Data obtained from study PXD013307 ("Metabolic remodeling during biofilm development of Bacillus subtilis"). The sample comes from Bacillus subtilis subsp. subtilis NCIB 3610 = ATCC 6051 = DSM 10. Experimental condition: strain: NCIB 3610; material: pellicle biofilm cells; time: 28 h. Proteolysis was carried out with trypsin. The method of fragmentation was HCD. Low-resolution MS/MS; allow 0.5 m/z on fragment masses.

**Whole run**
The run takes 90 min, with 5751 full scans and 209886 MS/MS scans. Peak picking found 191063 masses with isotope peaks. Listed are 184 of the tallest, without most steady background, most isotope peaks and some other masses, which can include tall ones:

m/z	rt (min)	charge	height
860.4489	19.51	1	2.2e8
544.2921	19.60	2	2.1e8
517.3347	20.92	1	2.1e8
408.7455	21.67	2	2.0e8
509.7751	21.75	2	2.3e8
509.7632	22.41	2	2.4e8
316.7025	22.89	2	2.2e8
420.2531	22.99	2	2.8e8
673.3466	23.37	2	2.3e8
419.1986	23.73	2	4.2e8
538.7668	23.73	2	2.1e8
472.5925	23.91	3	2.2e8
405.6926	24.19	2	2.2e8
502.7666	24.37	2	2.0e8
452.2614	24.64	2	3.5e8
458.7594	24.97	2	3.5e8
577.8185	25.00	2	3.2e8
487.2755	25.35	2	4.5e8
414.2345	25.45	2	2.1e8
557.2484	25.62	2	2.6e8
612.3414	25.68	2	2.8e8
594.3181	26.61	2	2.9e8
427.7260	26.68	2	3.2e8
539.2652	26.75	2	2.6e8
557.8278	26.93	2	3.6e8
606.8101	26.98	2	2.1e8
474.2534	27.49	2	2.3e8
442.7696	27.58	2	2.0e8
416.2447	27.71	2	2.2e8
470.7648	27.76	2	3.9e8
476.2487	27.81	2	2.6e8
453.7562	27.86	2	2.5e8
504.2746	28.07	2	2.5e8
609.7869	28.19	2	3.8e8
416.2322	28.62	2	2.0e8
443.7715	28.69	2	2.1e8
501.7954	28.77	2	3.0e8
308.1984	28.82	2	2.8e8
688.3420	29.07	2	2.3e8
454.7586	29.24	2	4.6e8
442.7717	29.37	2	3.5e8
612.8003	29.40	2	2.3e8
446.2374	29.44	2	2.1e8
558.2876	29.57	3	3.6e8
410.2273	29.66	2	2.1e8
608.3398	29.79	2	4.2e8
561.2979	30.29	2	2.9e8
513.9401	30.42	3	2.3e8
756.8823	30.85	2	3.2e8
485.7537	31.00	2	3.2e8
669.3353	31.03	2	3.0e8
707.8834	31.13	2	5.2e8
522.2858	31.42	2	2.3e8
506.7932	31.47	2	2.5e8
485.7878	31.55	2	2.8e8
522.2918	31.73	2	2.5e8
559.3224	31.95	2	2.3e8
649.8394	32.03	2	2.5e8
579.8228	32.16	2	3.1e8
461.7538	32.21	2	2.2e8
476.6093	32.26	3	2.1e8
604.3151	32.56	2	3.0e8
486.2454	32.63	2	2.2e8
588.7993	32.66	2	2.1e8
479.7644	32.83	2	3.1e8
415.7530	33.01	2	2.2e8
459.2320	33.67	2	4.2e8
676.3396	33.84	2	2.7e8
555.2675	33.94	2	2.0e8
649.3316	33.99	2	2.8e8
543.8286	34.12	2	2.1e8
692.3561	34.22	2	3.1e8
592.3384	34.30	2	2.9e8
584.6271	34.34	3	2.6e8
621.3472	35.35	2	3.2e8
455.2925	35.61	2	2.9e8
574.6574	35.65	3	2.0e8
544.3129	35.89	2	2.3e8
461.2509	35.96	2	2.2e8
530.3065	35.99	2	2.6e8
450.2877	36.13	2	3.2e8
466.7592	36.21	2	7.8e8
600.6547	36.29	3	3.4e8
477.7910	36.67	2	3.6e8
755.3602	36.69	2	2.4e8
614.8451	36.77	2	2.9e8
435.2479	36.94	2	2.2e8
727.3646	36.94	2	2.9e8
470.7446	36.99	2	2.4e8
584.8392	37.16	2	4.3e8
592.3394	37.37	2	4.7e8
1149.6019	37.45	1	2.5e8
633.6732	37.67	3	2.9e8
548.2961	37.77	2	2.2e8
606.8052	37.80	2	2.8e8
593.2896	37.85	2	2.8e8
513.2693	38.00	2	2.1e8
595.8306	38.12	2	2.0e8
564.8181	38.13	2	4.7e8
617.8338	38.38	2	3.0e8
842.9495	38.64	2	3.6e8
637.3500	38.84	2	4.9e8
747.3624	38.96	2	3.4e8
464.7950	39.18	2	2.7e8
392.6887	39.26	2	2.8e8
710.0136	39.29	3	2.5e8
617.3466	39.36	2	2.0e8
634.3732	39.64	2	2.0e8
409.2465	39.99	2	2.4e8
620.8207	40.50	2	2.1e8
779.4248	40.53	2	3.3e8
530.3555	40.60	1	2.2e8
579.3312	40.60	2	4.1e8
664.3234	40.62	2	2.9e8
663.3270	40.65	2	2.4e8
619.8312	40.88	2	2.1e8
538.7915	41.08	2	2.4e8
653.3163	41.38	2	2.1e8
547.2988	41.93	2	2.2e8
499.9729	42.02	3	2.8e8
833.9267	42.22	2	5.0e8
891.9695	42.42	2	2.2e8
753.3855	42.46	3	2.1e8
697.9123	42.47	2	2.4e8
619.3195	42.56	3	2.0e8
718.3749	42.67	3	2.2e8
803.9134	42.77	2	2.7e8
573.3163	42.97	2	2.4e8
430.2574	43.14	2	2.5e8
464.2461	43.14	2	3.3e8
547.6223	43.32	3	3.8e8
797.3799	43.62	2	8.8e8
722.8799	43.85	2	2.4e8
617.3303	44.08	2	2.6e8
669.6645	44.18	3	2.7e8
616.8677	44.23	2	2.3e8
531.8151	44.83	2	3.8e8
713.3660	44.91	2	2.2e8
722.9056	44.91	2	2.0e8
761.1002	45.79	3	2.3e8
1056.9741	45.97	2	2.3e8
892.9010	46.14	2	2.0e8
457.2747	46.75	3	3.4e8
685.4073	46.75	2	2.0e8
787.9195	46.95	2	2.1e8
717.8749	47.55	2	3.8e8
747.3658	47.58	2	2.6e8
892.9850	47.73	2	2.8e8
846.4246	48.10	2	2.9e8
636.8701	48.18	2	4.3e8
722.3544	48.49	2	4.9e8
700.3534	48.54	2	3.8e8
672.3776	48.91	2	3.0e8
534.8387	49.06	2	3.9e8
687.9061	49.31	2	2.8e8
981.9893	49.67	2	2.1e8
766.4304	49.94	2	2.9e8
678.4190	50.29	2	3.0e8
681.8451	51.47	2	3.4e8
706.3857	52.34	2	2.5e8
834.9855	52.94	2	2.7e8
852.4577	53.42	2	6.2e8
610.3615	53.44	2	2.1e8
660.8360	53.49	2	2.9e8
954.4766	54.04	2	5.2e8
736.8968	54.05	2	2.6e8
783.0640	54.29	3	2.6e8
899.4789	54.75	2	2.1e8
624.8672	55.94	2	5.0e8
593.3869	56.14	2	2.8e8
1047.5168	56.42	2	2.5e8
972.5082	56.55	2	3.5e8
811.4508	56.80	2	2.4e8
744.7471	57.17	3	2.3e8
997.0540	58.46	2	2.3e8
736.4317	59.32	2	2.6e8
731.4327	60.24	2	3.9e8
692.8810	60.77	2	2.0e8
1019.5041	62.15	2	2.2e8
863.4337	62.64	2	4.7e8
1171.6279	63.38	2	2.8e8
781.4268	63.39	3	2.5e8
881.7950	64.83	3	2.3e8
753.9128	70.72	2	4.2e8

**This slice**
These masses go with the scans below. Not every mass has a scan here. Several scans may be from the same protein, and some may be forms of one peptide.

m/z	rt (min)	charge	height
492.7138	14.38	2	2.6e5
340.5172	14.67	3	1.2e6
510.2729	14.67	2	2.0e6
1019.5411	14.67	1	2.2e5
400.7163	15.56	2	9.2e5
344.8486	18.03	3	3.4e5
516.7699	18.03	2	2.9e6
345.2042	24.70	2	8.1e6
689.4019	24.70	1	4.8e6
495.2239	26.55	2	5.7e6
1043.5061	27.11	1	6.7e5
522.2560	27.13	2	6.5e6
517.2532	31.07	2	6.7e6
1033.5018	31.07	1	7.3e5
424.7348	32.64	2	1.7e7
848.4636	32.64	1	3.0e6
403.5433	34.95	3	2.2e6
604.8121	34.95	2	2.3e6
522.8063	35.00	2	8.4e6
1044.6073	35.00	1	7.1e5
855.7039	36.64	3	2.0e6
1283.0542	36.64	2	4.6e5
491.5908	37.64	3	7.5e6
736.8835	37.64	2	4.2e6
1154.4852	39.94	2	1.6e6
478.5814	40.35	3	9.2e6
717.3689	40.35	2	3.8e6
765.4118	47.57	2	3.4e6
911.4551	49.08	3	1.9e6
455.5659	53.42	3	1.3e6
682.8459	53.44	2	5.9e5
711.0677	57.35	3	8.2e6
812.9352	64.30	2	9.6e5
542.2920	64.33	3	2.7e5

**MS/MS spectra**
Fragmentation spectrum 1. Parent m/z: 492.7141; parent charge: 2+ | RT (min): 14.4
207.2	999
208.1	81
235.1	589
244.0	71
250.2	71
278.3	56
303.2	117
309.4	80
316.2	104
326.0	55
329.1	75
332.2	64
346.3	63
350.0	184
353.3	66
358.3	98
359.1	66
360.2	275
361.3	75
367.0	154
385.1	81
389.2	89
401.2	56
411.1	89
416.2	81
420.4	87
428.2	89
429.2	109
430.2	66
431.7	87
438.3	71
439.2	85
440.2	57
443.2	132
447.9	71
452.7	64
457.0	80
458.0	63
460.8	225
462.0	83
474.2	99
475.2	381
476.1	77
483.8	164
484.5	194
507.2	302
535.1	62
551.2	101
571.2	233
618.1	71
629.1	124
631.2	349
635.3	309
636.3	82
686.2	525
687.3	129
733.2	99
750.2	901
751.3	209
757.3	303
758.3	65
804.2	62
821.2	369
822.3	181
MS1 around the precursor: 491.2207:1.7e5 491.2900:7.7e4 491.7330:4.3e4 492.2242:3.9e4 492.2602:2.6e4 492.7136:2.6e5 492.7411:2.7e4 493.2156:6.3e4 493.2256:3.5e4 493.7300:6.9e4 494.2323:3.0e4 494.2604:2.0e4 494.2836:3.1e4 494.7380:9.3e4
Peak assignments: 303.2 is y2, 360.2 is y3, 507.2 is y4, 635.3 is y5, 750.2 is y6, 821.2 is y7, 411.1 is y7(2+), 235.1 is b2, 350.0 is b3, 733.2 is y6-NH3, 804.2 is y7-NH3, 332.2 is b3-H2O, 207.2 is a2, 483.8 is precursor-H2O(2+), 361.3 is y3 M+1, 636.3 is y5 M+1, 751.3 is y6 M+1, 822.3 is y7 M+1
First choice: YADQM[Oxidation]GQR
Probability correct: 99%
From: Ribonucleoside-diphosphate reductase subunit alpha (nrdE, P50620) (or a close relative)

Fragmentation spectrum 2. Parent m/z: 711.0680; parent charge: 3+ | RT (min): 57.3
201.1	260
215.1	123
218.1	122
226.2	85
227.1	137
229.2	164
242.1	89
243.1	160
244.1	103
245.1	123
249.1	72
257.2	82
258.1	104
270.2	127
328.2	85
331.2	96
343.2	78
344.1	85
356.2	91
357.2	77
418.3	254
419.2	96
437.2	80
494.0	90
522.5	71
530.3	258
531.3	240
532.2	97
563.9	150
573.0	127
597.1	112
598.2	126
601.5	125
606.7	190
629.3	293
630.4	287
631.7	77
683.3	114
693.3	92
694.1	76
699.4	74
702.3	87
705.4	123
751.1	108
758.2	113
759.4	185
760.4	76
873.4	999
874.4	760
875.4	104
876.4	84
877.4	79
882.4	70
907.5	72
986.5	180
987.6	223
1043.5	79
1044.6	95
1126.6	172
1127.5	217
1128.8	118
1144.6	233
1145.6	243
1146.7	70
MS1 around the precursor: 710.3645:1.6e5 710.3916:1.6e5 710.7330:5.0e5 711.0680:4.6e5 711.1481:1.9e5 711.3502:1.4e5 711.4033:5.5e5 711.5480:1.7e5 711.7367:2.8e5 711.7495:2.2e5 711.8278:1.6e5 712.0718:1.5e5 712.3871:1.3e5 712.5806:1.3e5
Peak assignments: 218.1 is y2, 331.2 is y3, 418.3 is y4, 630.4 is y6, 759.4 is y7, 882.4 is y16(2+), 987.6 is y18(2+), 270.2 is b2, 530.3 is b4, 1043.5 is b9, 522.5 is b9(2+), 751.1 is b13(2+), 242.1 is a2, 494.0 is y9(2+) or b8(2+), 563.9 is b10-H2O(2+) or y11-H2O(2+), 573.0 is y11(2+) or b10(2+), 873.4 is b7 or y8, 986.5 is b8 or y9, 1126.6 is b10-H2O or y11-H2O, 1144.6 is y11 or b10, 419.2 is y4 M+1, 760.4 is y7 M+1
First choice: RIPYVEDIGTINEVISLAK with an M+1 precursor
Probability correct: 90%
From: Putative pyruvate, phosphate dikinase regulatory protein (yqfL, P54470)

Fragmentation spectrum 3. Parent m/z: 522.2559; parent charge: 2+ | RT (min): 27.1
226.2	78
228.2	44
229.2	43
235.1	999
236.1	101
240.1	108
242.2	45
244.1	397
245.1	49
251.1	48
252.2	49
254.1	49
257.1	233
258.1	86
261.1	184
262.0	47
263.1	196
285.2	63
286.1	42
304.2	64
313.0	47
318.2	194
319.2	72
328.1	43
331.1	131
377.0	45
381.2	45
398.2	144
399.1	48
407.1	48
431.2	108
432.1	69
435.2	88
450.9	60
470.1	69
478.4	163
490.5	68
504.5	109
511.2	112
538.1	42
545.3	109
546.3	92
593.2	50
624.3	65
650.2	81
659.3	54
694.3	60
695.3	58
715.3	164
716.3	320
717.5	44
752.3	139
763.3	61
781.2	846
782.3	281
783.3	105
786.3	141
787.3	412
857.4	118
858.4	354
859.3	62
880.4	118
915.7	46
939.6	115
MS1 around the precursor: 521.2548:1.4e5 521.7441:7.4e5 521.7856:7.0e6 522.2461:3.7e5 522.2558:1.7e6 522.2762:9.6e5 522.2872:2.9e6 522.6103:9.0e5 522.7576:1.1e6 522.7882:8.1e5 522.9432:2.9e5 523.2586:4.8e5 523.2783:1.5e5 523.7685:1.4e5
Peak assignments: 244.1 is y2, 331.1 is y3, 240.1 is y4(2+), 593.2 is y5, 694.3 is y6, 781.2 is y7, 880.4 is y8, 263.1 is b2, 763.3 is y7-H2O, 235.1 is a2
First choice: YVSTDFSPK
Probability correct: 99%
From: Ribonucleoside-diphosphate reductase subunit alpha (nrdE, P50620)

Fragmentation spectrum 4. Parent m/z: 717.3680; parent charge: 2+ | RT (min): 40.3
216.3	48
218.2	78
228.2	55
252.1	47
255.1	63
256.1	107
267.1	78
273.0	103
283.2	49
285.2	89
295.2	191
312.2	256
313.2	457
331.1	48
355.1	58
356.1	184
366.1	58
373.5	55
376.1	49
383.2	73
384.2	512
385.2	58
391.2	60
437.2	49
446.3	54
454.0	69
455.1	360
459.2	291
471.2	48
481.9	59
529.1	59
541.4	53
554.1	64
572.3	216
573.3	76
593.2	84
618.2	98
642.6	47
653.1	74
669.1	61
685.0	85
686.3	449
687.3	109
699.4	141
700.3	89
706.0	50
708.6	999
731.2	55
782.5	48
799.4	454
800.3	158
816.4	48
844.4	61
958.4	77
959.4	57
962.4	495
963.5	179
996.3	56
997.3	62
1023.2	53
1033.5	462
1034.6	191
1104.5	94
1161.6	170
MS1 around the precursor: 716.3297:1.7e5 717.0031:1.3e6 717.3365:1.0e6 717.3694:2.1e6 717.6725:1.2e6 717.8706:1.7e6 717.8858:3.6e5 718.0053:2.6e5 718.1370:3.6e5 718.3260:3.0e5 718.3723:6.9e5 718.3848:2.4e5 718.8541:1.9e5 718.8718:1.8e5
Peak assignments: 312.2 is y2, 459.2 is y3, 572.3 is y4, 686.3 is y5, 799.4 is y6, 962.4 is y7, 481.9 is y7(2+), 1033.5 is y8, 1104.5 is y9, 1161.6 is y10, 273.0 is b3, 295.2 is y2-NH3, 782.5 is y6-NH3, 255.1 is b3-H2O, 256.1 is b3-NH3, 383.2 is b5-H2O, 455.1 is b6-NH3, 618.2 is b7-NH3, 731.2 is b8-NH3, 844.4 is b9-H2O, 958.4 is b10-NH3, 708.6 is precursor-H2O(2+), 573.3 is y4 M+1, 687.3 is y5 M+1, 800.3 is y6 M+1, 959.4 is b10-NH3 M+1, 963.5 is y7 M+1, 1034.6 is y8 M+1
First choice: QGSGAAYLNIFHR
Probability correct: 99%
From: Ribonucleoside-diphosphate reductase subunit alpha (nrdE, P50620)

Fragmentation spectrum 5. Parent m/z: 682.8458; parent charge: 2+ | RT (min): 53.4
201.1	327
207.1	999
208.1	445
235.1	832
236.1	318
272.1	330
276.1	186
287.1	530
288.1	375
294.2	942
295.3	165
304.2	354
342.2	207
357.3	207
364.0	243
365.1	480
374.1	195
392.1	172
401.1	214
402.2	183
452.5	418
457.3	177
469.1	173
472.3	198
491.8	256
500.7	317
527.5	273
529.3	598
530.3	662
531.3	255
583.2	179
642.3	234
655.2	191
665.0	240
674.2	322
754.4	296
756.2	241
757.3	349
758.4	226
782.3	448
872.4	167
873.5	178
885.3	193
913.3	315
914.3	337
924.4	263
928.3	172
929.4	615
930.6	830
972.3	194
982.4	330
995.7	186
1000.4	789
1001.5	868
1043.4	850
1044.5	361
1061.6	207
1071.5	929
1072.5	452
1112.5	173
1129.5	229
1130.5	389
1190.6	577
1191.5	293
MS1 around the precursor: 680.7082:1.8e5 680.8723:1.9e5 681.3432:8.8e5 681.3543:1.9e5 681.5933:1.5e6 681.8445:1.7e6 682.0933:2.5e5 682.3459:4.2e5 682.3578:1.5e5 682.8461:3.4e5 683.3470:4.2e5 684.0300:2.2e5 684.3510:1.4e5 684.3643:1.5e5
Peak assignments: 294.2 is y2, 365.1 is y3, 583.2 is y5, 914.3 is y8, 1061.6 is y9, 304.2 is b2, 782.3 is b6, 913.3 is b7, 1000.4 is b8, 1071.5 is b9, 287.1 is b2-NH3, 530.3 is b4-H2O, 982.4 is b8-H2O, 754.4 is a6, 276.1 is a2 or y2-H2O, 674.2 is precursor-H2O(2+), 1072.5 is b9 M+1
First choice: FRFPSFMSAFK
Probability correct: 99%
From: Ribonucleoside-diphosphate reductase subunit alpha (nrdE, P50620) (or a close relative)

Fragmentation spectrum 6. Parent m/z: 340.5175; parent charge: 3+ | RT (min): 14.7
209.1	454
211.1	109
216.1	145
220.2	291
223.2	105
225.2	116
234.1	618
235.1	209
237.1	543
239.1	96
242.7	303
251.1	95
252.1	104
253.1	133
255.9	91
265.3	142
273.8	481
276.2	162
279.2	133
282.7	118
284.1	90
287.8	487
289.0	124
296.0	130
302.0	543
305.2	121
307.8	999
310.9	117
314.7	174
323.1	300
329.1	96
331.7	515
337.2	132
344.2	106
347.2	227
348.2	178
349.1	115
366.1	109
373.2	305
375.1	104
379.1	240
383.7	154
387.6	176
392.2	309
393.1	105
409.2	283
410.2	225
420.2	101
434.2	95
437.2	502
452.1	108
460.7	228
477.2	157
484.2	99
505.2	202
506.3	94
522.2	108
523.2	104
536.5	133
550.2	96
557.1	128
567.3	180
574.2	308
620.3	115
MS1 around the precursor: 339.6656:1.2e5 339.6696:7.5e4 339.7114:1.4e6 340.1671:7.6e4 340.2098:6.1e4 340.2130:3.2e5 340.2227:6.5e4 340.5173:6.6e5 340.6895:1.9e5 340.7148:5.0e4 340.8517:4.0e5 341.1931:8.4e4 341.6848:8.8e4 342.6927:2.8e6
Peak assignments: 234.1 is y2, 347.2 is y3, 484.2 is y4, 242.7 is y4(2+), 392.2 is y7(2+), 460.7 is y8(2+), 307.8 is y8(3+), 237.1 is b2, 337.2 is b6(2+), 437.2 is b8(2+), 209.1 is a2
First choice: VHANNHISK
Probability correct: 99%
From: Ribonucleoside-diphosphate reductase subunit alpha (nrdE, P50620)

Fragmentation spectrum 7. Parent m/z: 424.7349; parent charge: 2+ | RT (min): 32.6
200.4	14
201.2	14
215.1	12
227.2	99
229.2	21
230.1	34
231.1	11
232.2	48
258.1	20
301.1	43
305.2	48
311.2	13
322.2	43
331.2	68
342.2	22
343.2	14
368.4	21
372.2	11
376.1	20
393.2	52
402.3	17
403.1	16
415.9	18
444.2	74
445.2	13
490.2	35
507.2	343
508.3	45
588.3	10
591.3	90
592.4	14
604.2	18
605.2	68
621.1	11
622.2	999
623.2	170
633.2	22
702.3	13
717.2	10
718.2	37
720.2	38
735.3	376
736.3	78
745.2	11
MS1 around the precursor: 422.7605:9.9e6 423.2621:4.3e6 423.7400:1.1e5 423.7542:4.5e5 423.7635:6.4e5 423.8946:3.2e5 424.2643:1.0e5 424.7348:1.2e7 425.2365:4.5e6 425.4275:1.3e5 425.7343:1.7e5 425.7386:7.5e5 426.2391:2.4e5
Peak assignments: 322.2 is y2, 393.2 is y3, 507.2 is y4, 622.2 is y5, 735.3 is y6, 227.2 is b2, 342.2 is b3, 305.2 is y2-NH3, 376.1 is y3-NH3, 490.2 is y4-NH3, 605.2 is y5-NH3, 508.3 is y4 M+1, 623.2 is y5 M+1, 736.3 is y6 M+1
First choice: LLDNAFR
Probability correct: 99%
From: Ribonucleoside-diphosphate reductase subunit alpha (nrdE, P50620) (or a close relative)

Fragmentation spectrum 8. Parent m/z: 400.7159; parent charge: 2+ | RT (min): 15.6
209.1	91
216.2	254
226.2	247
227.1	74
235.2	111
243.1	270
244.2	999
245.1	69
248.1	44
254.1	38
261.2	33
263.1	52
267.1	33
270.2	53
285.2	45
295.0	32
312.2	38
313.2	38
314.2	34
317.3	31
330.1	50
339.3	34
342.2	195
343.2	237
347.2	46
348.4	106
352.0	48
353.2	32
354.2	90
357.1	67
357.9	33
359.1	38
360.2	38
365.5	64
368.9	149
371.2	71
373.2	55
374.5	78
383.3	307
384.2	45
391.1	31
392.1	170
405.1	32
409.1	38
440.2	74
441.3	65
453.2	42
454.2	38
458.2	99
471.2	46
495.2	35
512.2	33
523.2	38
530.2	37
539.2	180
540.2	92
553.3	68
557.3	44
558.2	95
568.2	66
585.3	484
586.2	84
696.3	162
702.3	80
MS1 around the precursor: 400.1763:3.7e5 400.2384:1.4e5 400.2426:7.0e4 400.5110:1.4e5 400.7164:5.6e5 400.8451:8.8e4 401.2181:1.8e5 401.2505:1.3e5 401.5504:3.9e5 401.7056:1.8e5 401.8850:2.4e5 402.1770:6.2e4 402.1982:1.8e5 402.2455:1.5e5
Peak assignments: 244.2 is y2, 343.2 is y3, 585.3 is y5, 216.2 is b2, 330.1 is b3, 458.2 is b4, 557.3 is b5, 226.2 is y2-H2O, 312.2 is b3-H2O, 440.2 is b4-H2O, 539.2 is b5-H2O, 586.2 is y5 M+1
First choice: SQNQVPK
Probability correct: 99%
From: Ribonucleoside-diphosphate reductase subunit alpha (nrdE, P50620)

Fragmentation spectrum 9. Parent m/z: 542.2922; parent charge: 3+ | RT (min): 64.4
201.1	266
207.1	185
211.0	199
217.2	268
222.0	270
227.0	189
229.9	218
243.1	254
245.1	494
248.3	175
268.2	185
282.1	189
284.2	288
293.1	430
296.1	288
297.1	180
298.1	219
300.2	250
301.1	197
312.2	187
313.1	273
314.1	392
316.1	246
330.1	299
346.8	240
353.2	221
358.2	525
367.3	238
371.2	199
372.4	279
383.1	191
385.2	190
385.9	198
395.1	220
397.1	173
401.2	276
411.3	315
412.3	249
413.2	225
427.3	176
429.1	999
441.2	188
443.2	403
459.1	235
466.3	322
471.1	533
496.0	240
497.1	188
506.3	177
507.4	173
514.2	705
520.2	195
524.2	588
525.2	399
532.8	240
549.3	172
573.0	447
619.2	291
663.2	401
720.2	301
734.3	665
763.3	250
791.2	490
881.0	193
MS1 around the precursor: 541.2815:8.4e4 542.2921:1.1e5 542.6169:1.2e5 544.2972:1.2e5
Peak assignments: 549.3 is y5, 663.2 is y6, 734.3 is y7, 441.2 is y8(2+), 201.1 is b2, 314.1 is b3, 296.1 is b3-H2O, 395.1 is b4-H2O
First choice: ISIVALFFANGDTEK
Probability correct: 90%
From: Ribonucleoside-diphosphate reductase subunit alpha (nrdE, P50620)

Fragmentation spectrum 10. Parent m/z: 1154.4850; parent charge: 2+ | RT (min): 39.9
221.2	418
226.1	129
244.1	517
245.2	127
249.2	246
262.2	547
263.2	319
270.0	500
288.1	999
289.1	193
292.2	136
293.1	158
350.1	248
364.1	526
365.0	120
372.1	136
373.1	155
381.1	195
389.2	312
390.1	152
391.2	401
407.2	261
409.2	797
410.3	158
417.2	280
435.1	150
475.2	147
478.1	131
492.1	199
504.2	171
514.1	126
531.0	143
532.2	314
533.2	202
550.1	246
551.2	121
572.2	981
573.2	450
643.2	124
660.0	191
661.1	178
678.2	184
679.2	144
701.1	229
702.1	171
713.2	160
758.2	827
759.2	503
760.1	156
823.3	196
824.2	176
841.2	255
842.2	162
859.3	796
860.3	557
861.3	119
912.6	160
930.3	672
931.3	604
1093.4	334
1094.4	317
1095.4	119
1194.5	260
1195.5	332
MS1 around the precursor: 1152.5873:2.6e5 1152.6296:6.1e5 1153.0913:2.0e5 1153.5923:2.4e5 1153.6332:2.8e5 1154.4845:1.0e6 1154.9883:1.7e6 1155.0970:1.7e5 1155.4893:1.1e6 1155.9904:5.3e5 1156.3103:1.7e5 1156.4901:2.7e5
Peak assignments: 262.2 is y2, 409.2 is y3, 572.2 is y4, 701.1 is y5, 758.2 is y6, 859.3 is y7, 930.3 is y8, 1093.4 is y9, 1194.5 is y10, 288.1 is b3, 435.1 is b4, 550.1 is b5, 678.2 is b6, 841.2 is b7, 270.0 is b3-H2O, 417.2 is b4-H2O, 532.2 is b5-H2O, 823.3 is b7-H2O, 407.2 is a4, 410.3 is y3 M+1, 551.2 is b5 M+1, 573.2 is y4 M+1, 759.2 is y6 M+1, 842.2 is b7 M+1, 860.3 is y7 M+1
First choice: GETFDQYEGSTYATGEYFDK
Probability correct: 99%
From: Ribonucleoside-diphosphate reductase subunit alpha (nrdE, P50620)

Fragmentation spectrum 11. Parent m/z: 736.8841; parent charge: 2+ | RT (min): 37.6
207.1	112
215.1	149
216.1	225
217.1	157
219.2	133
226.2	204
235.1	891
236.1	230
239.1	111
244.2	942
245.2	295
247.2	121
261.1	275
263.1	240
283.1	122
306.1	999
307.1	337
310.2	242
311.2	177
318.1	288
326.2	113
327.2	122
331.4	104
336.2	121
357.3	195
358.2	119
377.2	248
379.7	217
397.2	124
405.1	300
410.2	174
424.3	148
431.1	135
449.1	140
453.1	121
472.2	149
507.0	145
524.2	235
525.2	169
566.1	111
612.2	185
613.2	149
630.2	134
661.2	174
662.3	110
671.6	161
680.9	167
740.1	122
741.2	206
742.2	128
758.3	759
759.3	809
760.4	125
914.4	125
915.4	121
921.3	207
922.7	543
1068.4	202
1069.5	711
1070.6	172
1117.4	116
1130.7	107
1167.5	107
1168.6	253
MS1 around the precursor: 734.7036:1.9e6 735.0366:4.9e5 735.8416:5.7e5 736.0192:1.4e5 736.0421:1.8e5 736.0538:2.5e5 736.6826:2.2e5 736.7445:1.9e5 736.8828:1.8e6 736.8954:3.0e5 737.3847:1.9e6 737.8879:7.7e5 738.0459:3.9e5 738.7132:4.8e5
Peak assignments: 310.2 is y2, 524.2 is y4, 661.2 is y5, 758.3 is y6, 379.7 is y6(2+), 921.3 is y7, 1068.4 is y8, 1167.5 is y9, 306.1 is b3, 405.1 is b4
First choice: AAYVFYPHTIYK
Probability correct: 99%
From: Ribonucleoside-diphosphate reductase subunit alpha (nrdE, P50620)

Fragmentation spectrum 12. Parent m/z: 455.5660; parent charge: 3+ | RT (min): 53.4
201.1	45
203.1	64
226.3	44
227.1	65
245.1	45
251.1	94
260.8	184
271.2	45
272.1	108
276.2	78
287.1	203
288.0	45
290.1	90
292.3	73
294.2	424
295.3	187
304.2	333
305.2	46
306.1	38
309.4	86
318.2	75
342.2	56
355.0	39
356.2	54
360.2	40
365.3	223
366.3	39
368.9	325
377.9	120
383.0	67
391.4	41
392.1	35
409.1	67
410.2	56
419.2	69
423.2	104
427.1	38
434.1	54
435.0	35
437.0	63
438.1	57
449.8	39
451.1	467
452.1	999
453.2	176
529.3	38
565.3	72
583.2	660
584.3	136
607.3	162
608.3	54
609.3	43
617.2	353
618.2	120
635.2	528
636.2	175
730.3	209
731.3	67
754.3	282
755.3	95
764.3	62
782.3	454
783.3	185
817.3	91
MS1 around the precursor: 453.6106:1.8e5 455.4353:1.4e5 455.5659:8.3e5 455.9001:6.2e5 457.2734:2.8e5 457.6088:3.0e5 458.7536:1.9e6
Same neutral mass as scan 5, at another charge and at about the same time. Recurring here: scan 5's b2, b6, y2 and y5.
Peak assignments: 294.2 is y2, 452.1 is y4, 583.2 is y5, 730.3 is y6, 817.3 is y7, 409.1 is y7(2+), 304.2 is b2, 451.1 is b3, 635.2 is b5, 318.2 is b5(2+), 782.3 is b6, 287.1 is b2-NH3, 617.2 is b5-H2O, 764.3 is b6-H2O, 423.2 is a3, 453.2 is y4 M+1, 584.3 is y5 M+1, 618.2 is b5-H2O M+1, 636.2 is b5 M+1, 731.3 is y6 M+1, 783.3 is b6 M+1
First choice: FRFPSFMSAFK
Probability correct: 99%
From: Ribonucleoside-diphosphate reductase subunit alpha (nrdE, P50620) (or a close relative)

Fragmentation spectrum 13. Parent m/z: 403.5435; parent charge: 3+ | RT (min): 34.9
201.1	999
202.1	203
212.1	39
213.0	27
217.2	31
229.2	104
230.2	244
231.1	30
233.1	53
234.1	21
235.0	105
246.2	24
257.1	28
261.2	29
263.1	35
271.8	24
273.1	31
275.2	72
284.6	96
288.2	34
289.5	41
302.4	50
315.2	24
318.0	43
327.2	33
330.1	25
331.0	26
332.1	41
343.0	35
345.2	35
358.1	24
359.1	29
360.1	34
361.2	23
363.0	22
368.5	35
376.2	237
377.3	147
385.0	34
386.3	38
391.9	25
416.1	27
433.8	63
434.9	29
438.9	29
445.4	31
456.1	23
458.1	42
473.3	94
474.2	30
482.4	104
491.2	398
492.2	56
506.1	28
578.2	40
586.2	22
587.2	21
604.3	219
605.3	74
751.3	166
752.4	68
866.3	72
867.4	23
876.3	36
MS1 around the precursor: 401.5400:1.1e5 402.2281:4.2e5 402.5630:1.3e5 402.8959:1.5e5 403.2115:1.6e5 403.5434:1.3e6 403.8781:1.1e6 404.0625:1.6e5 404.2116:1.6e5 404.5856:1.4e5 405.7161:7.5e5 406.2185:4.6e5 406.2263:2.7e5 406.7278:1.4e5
Peak assignments: 275.2 is y2, 376.2 is y3, 491.2 is y4, 604.3 is y5, 751.3 is y6, 229.2 is b2, 343.0 is b3, 458.1 is b4, 473.3 is y4-H2O, 201.1 is a2, 315.2 is a3, 492.2 is y4 M+1, 752.4 is y6 M+1
First choice: DINDFLDTKK
Probability correct: 99%
From: Ribonucleoside-diphosphate reductase subunit alpha (nrdE, P50620)

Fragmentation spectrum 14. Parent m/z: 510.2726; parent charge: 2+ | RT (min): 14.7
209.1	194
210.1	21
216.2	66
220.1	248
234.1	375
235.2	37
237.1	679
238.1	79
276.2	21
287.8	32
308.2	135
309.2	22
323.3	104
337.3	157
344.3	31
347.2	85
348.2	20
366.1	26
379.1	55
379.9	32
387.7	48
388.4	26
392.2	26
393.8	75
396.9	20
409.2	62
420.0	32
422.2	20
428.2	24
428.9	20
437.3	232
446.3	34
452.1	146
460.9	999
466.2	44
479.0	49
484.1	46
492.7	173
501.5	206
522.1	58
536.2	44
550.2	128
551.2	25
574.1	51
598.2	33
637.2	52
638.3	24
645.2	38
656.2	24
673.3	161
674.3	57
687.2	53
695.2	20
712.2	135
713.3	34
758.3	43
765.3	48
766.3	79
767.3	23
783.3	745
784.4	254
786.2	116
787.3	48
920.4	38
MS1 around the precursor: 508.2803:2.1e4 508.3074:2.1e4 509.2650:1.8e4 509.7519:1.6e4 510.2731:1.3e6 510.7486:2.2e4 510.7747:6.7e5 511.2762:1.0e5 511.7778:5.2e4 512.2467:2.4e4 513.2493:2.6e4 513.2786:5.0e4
Same neutral mass as scan 6, at another charge and at about the same time. Shared peaks include that scan's b2, b6(2+), b8(2+), y2, y3, y4 and y8(2+).
Peak assignments: 234.1 is y2, 347.2 is y3, 484.1 is y4, 598.2 is y5, 712.2 is y6, 783.3 is y7, 920.4 is y8, 460.9 is y8(2+), 237.1 is b2, 308.2 is b3, 422.2 is b4, 536.2 is b5, 673.3 is b6, 337.3 is b6(2+), 786.2 is b7, 437.3 is b8(2+), 216.2 is y2-H2O, 466.2 is y4-H2O, 765.3 is y7-H2O, 766.3 is y7-NH3, 656.2 is b6-NH3, 209.1 is a2, 501.5 is precursor-H2O(2+), 674.3 is b6 M+1, 713.3 is y6 M+1, 767.3 is y7-NH3 M+1, 784.4 is y7 M+1, 787.3 is b7 M+1
First choice: VHANNHISK
Probability correct: 99%
From: Ribonucleoside-diphosphate reductase subunit alpha (nrdE, P50620)

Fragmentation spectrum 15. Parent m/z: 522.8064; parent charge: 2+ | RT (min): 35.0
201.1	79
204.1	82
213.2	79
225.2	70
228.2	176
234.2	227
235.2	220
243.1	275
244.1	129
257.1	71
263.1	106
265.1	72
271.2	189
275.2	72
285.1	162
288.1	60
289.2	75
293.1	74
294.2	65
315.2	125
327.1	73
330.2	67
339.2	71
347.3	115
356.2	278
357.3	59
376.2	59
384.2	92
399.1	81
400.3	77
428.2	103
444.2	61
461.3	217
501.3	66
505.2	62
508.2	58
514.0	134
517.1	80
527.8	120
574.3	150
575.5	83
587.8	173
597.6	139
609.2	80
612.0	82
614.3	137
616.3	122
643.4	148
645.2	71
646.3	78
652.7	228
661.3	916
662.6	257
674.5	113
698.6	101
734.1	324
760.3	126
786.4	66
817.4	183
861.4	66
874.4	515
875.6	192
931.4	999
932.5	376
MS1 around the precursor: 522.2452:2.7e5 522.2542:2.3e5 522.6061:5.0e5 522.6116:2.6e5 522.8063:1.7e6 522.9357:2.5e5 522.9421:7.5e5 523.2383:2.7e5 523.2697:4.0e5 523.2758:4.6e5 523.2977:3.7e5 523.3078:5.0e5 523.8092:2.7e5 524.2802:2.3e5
Peak assignments: 234.2 is y2, 347.3 is y3, 461.3 is y4, 574.3 is y5, 661.3 is y6, 760.3 is y7, 817.4 is y8, 874.4 is y9, 931.4 is y10, 228.2 is b3, 285.1 is b4, 384.2 is b5, 330.2 is y3-NH3, 444.2 is y4-NH3, 257.1 is a4, 356.2 is a5, 514.0 is precursor-H2O(2+), 932.5 is y10 M+1
First choice: LGGGVSLNLSK
Probability correct: 99%
From: Ribonucleoside-diphosphate reductase subunit alpha (nrdE, P50620)

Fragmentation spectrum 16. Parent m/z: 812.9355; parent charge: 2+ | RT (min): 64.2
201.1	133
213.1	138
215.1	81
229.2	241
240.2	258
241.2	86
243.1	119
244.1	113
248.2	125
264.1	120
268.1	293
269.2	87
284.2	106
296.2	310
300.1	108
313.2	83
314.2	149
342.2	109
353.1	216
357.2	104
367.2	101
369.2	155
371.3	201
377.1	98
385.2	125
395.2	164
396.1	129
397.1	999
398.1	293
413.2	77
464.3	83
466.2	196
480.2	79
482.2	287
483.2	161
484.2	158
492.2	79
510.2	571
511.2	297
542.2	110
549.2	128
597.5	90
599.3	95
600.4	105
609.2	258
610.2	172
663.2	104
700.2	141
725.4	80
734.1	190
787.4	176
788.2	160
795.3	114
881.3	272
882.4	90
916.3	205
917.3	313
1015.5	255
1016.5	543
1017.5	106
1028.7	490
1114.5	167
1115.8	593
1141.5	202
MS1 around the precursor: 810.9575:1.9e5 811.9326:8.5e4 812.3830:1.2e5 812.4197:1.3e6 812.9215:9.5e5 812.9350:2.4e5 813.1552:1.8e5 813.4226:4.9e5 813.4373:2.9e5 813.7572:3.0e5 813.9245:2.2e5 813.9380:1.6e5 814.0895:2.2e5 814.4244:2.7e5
Same neutral mass as scan 9, in a different charge state and at about the same time. Recurring here: scan 9's b2, b3, y5, y6 and y7.
Peak assignments: 377.1 is y3, 492.2 is y4, 549.2 is y5, 663.2 is y6, 734.1 is y7, 881.3 is y8, 1028.7 is y9, 1141.5 is y10, 201.1 is b2, 314.2 is b3, 413.2 is b4, 597.5 is b6, 296.2 is b3-H2O, 395.2 is b4-H2O, 466.2 is b5-H2O, 385.2 is a4, 882.4 is y8 M+1
First choice: ISIVALFFANGDTEK
Probability correct: 99%
From: Ribonucleoside-diphosphate reductase subunit alpha (nrdE, P50620)

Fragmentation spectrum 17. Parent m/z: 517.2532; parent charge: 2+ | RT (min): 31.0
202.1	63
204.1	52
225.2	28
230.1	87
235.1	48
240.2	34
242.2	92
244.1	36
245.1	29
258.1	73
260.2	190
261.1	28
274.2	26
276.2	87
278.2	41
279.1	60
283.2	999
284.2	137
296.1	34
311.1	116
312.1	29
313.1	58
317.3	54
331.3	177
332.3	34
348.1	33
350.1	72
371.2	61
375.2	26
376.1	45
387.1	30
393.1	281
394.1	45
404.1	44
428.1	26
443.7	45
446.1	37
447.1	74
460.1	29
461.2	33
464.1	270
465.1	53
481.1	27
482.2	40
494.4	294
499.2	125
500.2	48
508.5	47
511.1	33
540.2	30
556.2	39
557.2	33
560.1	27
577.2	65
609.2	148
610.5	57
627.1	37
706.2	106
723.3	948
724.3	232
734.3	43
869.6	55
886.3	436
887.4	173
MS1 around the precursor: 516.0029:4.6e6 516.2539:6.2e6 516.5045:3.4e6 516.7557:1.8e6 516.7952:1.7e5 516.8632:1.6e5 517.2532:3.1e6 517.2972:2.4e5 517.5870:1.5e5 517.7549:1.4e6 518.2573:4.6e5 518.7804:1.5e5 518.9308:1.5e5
Peak assignments: 260.2 is y2, 331.3 is y3, 494.4 is y4, 609.2 is y5, 723.3 is y6, 886.3 is y7, 311.1 is b2, 540.2 is b4, 242.2 is y2-H2O, 706.2 is y6-NH3, 283.2 is a2, 724.3 is y6 M+1
First choice: FYNDYALK
Probability correct: 99%
From: Ribonucleoside-diphosphate reductase subunit alpha (nrdE, P50620) (or a close relative)

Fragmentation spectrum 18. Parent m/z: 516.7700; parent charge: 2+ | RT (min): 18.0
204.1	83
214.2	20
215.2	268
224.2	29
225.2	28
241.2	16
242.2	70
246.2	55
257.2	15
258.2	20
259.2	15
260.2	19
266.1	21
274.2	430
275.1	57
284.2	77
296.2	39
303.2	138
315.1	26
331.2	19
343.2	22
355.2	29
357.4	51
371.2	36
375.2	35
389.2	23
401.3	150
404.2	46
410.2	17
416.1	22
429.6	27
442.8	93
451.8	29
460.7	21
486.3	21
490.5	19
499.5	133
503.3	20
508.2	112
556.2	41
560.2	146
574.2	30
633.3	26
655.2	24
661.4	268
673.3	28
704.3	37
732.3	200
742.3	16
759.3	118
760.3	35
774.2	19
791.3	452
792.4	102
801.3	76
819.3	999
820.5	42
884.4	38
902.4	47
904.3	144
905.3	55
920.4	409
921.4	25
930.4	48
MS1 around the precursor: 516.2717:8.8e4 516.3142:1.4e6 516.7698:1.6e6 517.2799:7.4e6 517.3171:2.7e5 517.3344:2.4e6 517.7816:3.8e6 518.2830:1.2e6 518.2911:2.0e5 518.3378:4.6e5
Peak assignments: 274.2 is y2, 389.2 is y3, 633.3 is y5, 704.3 is y6, 791.3 is y7, 904.3 is y8, 242.2 is b2, 759.3 is b7, 371.2 is y3-H2O, 224.2 is b2-H2O, 742.3 is b7-NH3, 214.2 is a2, 760.3 is b7 M+1, 792.4 is y7 M+1, 905.3 is y8 M+1
First choice: KISADEDVR
Probability correct: 99%
From: Ribonucleoside-diphosphate reductase subunit alpha (nrdE, P50620) (or a close relative)

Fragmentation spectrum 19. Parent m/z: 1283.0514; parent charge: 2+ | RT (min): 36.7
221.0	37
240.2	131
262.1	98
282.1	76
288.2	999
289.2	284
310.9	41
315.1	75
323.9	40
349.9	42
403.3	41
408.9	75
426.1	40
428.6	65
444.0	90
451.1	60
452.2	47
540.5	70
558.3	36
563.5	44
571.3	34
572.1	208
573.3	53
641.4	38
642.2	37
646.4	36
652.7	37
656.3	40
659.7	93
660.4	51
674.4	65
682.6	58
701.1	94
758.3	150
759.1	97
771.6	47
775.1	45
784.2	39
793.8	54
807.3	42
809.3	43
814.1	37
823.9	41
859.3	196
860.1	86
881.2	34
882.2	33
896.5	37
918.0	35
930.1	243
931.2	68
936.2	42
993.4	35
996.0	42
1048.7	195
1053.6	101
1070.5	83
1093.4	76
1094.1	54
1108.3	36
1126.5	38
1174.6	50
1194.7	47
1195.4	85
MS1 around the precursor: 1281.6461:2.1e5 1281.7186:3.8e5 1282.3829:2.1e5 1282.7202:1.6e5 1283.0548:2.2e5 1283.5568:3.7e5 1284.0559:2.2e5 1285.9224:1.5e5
Against scan 10, the neutral mass is about 257.13 Da heavier. Shared peaks include scan 10's y2, y4, y5, y6, y7, y8 and y9. Shifted by that mass: that scan's b5 to 807.3 (b7 here).
Peak assignments: 262.1 is y2, 572.1 is y4, 701.1 is y5, 758.3 is y6, 859.3 is y7, 930.1 is y8, 1093.4 is y9, 315.1 is b3, 444.0 is b4, 807.3 is b7, 240.2 is b2-H2O, 426.1 is b4-H2O, 1070.5 is a9 or b19-NH3(2+), 573.3 is y4 M+1, 860.1 is y7 M+1, 931.2 is y8 M+1
First choice: EKGETFDQYEGSTYATGEYFDK
Probability correct: 99%
From: Ribonucleoside-diphosphate reductase subunit alpha (nrdE, P50620)

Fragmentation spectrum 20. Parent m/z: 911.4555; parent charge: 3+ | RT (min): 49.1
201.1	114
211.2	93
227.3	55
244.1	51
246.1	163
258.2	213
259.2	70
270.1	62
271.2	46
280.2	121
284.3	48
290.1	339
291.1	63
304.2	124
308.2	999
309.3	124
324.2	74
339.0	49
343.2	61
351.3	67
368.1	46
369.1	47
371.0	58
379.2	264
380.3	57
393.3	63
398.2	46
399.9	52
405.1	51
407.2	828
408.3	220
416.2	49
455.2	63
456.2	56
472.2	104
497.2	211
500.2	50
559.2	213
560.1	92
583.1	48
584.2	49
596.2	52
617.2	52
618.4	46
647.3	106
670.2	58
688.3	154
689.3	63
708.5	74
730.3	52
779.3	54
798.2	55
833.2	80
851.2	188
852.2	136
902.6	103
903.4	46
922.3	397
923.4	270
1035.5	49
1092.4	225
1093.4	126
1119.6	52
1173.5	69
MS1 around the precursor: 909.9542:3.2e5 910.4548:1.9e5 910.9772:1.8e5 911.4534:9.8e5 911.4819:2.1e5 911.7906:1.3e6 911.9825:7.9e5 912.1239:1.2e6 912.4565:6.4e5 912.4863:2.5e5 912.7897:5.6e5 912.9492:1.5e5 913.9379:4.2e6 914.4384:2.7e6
Peak assignments: 246.1 is y2, 472.2 is y4, 559.2 is y5, 280.2 is y5(2+), 688.3 is y6, 851.2 is y7, 922.3 is y8, 1035.5 is y9, 1092.4 is y10, 201.1 is b2, 258.2 is b3, 371.0 is b4, 455.2 is y4-NH3, 670.2 is y6-H2O, 343.2 is a4, 560.1 is y5 M+1, 689.3 is y6 M+1, 923.4 is y8 M+1, 1093.4 is y10 M+1
First choice: SIGLGAMNLHGYLAQNGIAYESPEAR
Probability correct: 90%
From: Ribonucleoside-diphosphate reductase subunit alpha (nrdE, P50620)

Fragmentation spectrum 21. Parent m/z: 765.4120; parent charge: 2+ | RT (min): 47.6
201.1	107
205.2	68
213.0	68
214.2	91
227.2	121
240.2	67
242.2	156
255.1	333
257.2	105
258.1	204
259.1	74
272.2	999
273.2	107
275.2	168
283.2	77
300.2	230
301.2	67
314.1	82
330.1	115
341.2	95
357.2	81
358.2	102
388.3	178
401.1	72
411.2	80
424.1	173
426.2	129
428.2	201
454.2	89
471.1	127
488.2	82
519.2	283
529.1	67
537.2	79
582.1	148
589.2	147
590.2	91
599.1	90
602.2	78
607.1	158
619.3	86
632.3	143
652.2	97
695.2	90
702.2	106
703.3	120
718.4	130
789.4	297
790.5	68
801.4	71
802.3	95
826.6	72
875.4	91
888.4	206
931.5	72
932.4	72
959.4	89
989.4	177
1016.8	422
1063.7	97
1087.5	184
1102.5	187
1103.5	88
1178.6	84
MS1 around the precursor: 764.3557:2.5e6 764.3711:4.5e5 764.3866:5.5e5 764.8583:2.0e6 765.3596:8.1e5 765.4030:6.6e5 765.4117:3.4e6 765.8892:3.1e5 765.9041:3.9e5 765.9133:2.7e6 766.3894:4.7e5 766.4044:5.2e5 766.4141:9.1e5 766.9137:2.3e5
Peak assignments: 275.2 is y2, 388.3 is y3, 519.2 is y4, 632.3 is y5, 875.4 is y7, 989.4 is y8, 1102.5 is y9, 300.2 is b2, 428.2 is b3, 257.2 is y2-H2O, 283.2 is b2-NH3, 411.2 is b3-NH3, 272.2 is a2, 1103.5 is y9 M+1
First choice: WIQLNNEIMIQK
Probability correct: 99%
From: Ribonucleoside-diphosphate reductase subunit alpha (nrdE, P50620)

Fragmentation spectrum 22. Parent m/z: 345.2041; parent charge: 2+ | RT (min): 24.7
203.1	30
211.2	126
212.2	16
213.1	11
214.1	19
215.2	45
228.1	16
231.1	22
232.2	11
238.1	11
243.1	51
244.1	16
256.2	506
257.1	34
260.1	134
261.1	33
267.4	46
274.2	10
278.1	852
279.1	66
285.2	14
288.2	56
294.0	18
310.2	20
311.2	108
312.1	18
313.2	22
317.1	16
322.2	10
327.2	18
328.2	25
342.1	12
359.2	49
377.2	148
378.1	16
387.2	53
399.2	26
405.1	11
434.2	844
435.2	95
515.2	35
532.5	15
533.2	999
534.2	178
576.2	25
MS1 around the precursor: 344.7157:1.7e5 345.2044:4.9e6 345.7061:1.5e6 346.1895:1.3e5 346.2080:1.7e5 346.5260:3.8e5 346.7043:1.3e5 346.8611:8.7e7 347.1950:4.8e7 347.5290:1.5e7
Peak assignments: 278.1 is y2, 377.2 is y3, 434.2 is y4, 533.2 is y5, 256.2 is b3, 313.2 is b4, 260.1 is y2-H2O, 359.2 is y3-H2O, 378.1 is y3 M+1, 435.2 is y4 M+1, 534.2 is y5 M+1
First choice: GVVGVMK
Probability correct: 99%
From: Ribonucleoside-diphosphate reductase subunit alpha (nrdE, P50620) (or a close relative)

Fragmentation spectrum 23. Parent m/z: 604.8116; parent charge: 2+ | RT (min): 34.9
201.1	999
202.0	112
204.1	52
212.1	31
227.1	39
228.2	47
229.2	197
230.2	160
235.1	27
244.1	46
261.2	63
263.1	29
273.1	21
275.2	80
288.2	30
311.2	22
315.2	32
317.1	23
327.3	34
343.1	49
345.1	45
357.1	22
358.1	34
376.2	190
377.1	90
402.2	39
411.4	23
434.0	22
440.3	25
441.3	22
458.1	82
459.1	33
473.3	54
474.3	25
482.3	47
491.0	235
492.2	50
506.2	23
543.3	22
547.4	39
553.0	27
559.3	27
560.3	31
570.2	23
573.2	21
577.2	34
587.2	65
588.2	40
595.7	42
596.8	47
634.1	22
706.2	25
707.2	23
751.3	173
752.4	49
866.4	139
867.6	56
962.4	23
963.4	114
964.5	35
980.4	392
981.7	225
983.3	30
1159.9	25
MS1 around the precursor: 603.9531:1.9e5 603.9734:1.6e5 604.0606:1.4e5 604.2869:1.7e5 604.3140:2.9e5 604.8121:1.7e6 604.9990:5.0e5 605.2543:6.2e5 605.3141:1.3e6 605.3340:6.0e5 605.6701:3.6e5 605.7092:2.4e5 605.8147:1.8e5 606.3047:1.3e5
Same neutral mass as scan 13, at another charge and at about the same time. Shared peaks include scan 13's b2, b3, b4, y2, y3 and y6.
Peak assignments: 275.2 is y2, 376.2 is y3, 751.3 is y6, 866.4 is y7, 980.4 is y8, 229.2 is b2, 343.1 is b3, 458.1 is b4, 358.1 is y3-H2O, 473.3 is y4-H2O, 962.4 is y8-H2O, 963.4 is y8-NH3, 587.2 is b5-H2O, 201.1 is a2, 315.2 is a3, 577.2 is a5, 491.0 is y4 or y8(2+), 595.7 is precursor-H2O(2+), 459.1 is b4 M+1, 752.4 is y6 M+1, 867.6 is y7 M+1, 964.5 is y8-NH3 M+1
First choice: DINDFLDTKK
Probability correct: 99%
From: Ribonucleoside-diphosphate reductase subunit alpha (nrdE, P50620)

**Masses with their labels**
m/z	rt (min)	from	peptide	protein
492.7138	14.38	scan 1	YADQM[Oxidation]GQR	nrdE (or a close relative)
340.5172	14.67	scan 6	VHANNHISK	nrdE
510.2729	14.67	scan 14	VHANNHISK	nrdE
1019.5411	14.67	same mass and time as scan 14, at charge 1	VHANNHISK	nrdE
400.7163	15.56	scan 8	SQNQVPK	nrdE
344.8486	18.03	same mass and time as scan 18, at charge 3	KISADEDVR	nrdE (or a close relative)
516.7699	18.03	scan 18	KISADEDVR	nrdE (or a close relative)
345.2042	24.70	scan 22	GVVGVMK	nrdE (or a close relative)
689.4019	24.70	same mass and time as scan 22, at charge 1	GVVGVMK	nrdE (or a close relative)
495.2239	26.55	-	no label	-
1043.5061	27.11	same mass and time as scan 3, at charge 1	YVSTDFSPK	nrdE
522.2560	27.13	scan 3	YVSTDFSPK	nrdE
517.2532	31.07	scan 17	FYNDYALK	nrdE (or a close relative)
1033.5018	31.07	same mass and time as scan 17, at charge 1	FYNDYALK	nrdE (or a close relative)
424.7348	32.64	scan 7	LLDNAFR	nrdE (or a close relative)
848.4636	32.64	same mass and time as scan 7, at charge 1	LLDNAFR	nrdE (or a close relative)
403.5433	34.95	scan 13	DINDFLDTKK	nrdE
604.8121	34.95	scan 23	DINDFLDTKK	nrdE
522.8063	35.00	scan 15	LGGGVSLNLSK	nrdE
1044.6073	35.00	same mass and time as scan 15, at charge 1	LGGGVSLNLSK	nrdE
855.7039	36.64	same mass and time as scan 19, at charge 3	EKGETFDQYEGSTYATGEYFDK	nrdE
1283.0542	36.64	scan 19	EKGETFDQYEGSTYATGEYFDK	nrdE
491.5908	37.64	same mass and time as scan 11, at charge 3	AAYVFYPHTIYK	nrdE
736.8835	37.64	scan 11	AAYVFYPHTIYK	nrdE
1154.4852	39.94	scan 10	GETFDQYEGSTYATGEYFDK	nrdE
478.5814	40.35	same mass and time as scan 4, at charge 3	QGSGAAYLNIFHR	nrdE
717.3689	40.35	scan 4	QGSGAAYLNIFHR	nrdE
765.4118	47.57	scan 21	WIQLNNEIMIQK	nrdE
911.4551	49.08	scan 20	SIGLGAMNLHGYLAQNGIAYESPEAR	nrdE
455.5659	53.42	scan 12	FRFPSFMSAFK	nrdE (or a close relative)
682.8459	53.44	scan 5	FRFPSFMSAFK	nrdE (or a close relative)
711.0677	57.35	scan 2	RIPYVEDIGTINEVISLAK with an M+1 precursor	yqfL
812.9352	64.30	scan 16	ISIVALFFANGDTEK	nrdE
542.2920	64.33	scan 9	ISIVALFFANGDTEK	nrdE

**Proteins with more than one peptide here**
- Scans 1, 3, 4, 5, 6, 7, 8, 9, 10, 11, 12, 13, 14, 15, 16, 17, 18, 19, 20, 21, 22 and 23: 18 peptides of Ribonucleoside-diphosphate reductase subunit alpha (nrdE, P50620). These scans cover residues 2-20, 89-107, 122-136, 195-205, 222-274, 297-308, 367-375, 460-485 and 509-539 of its 700 residues. 6 of the peptides could also come from a close relative.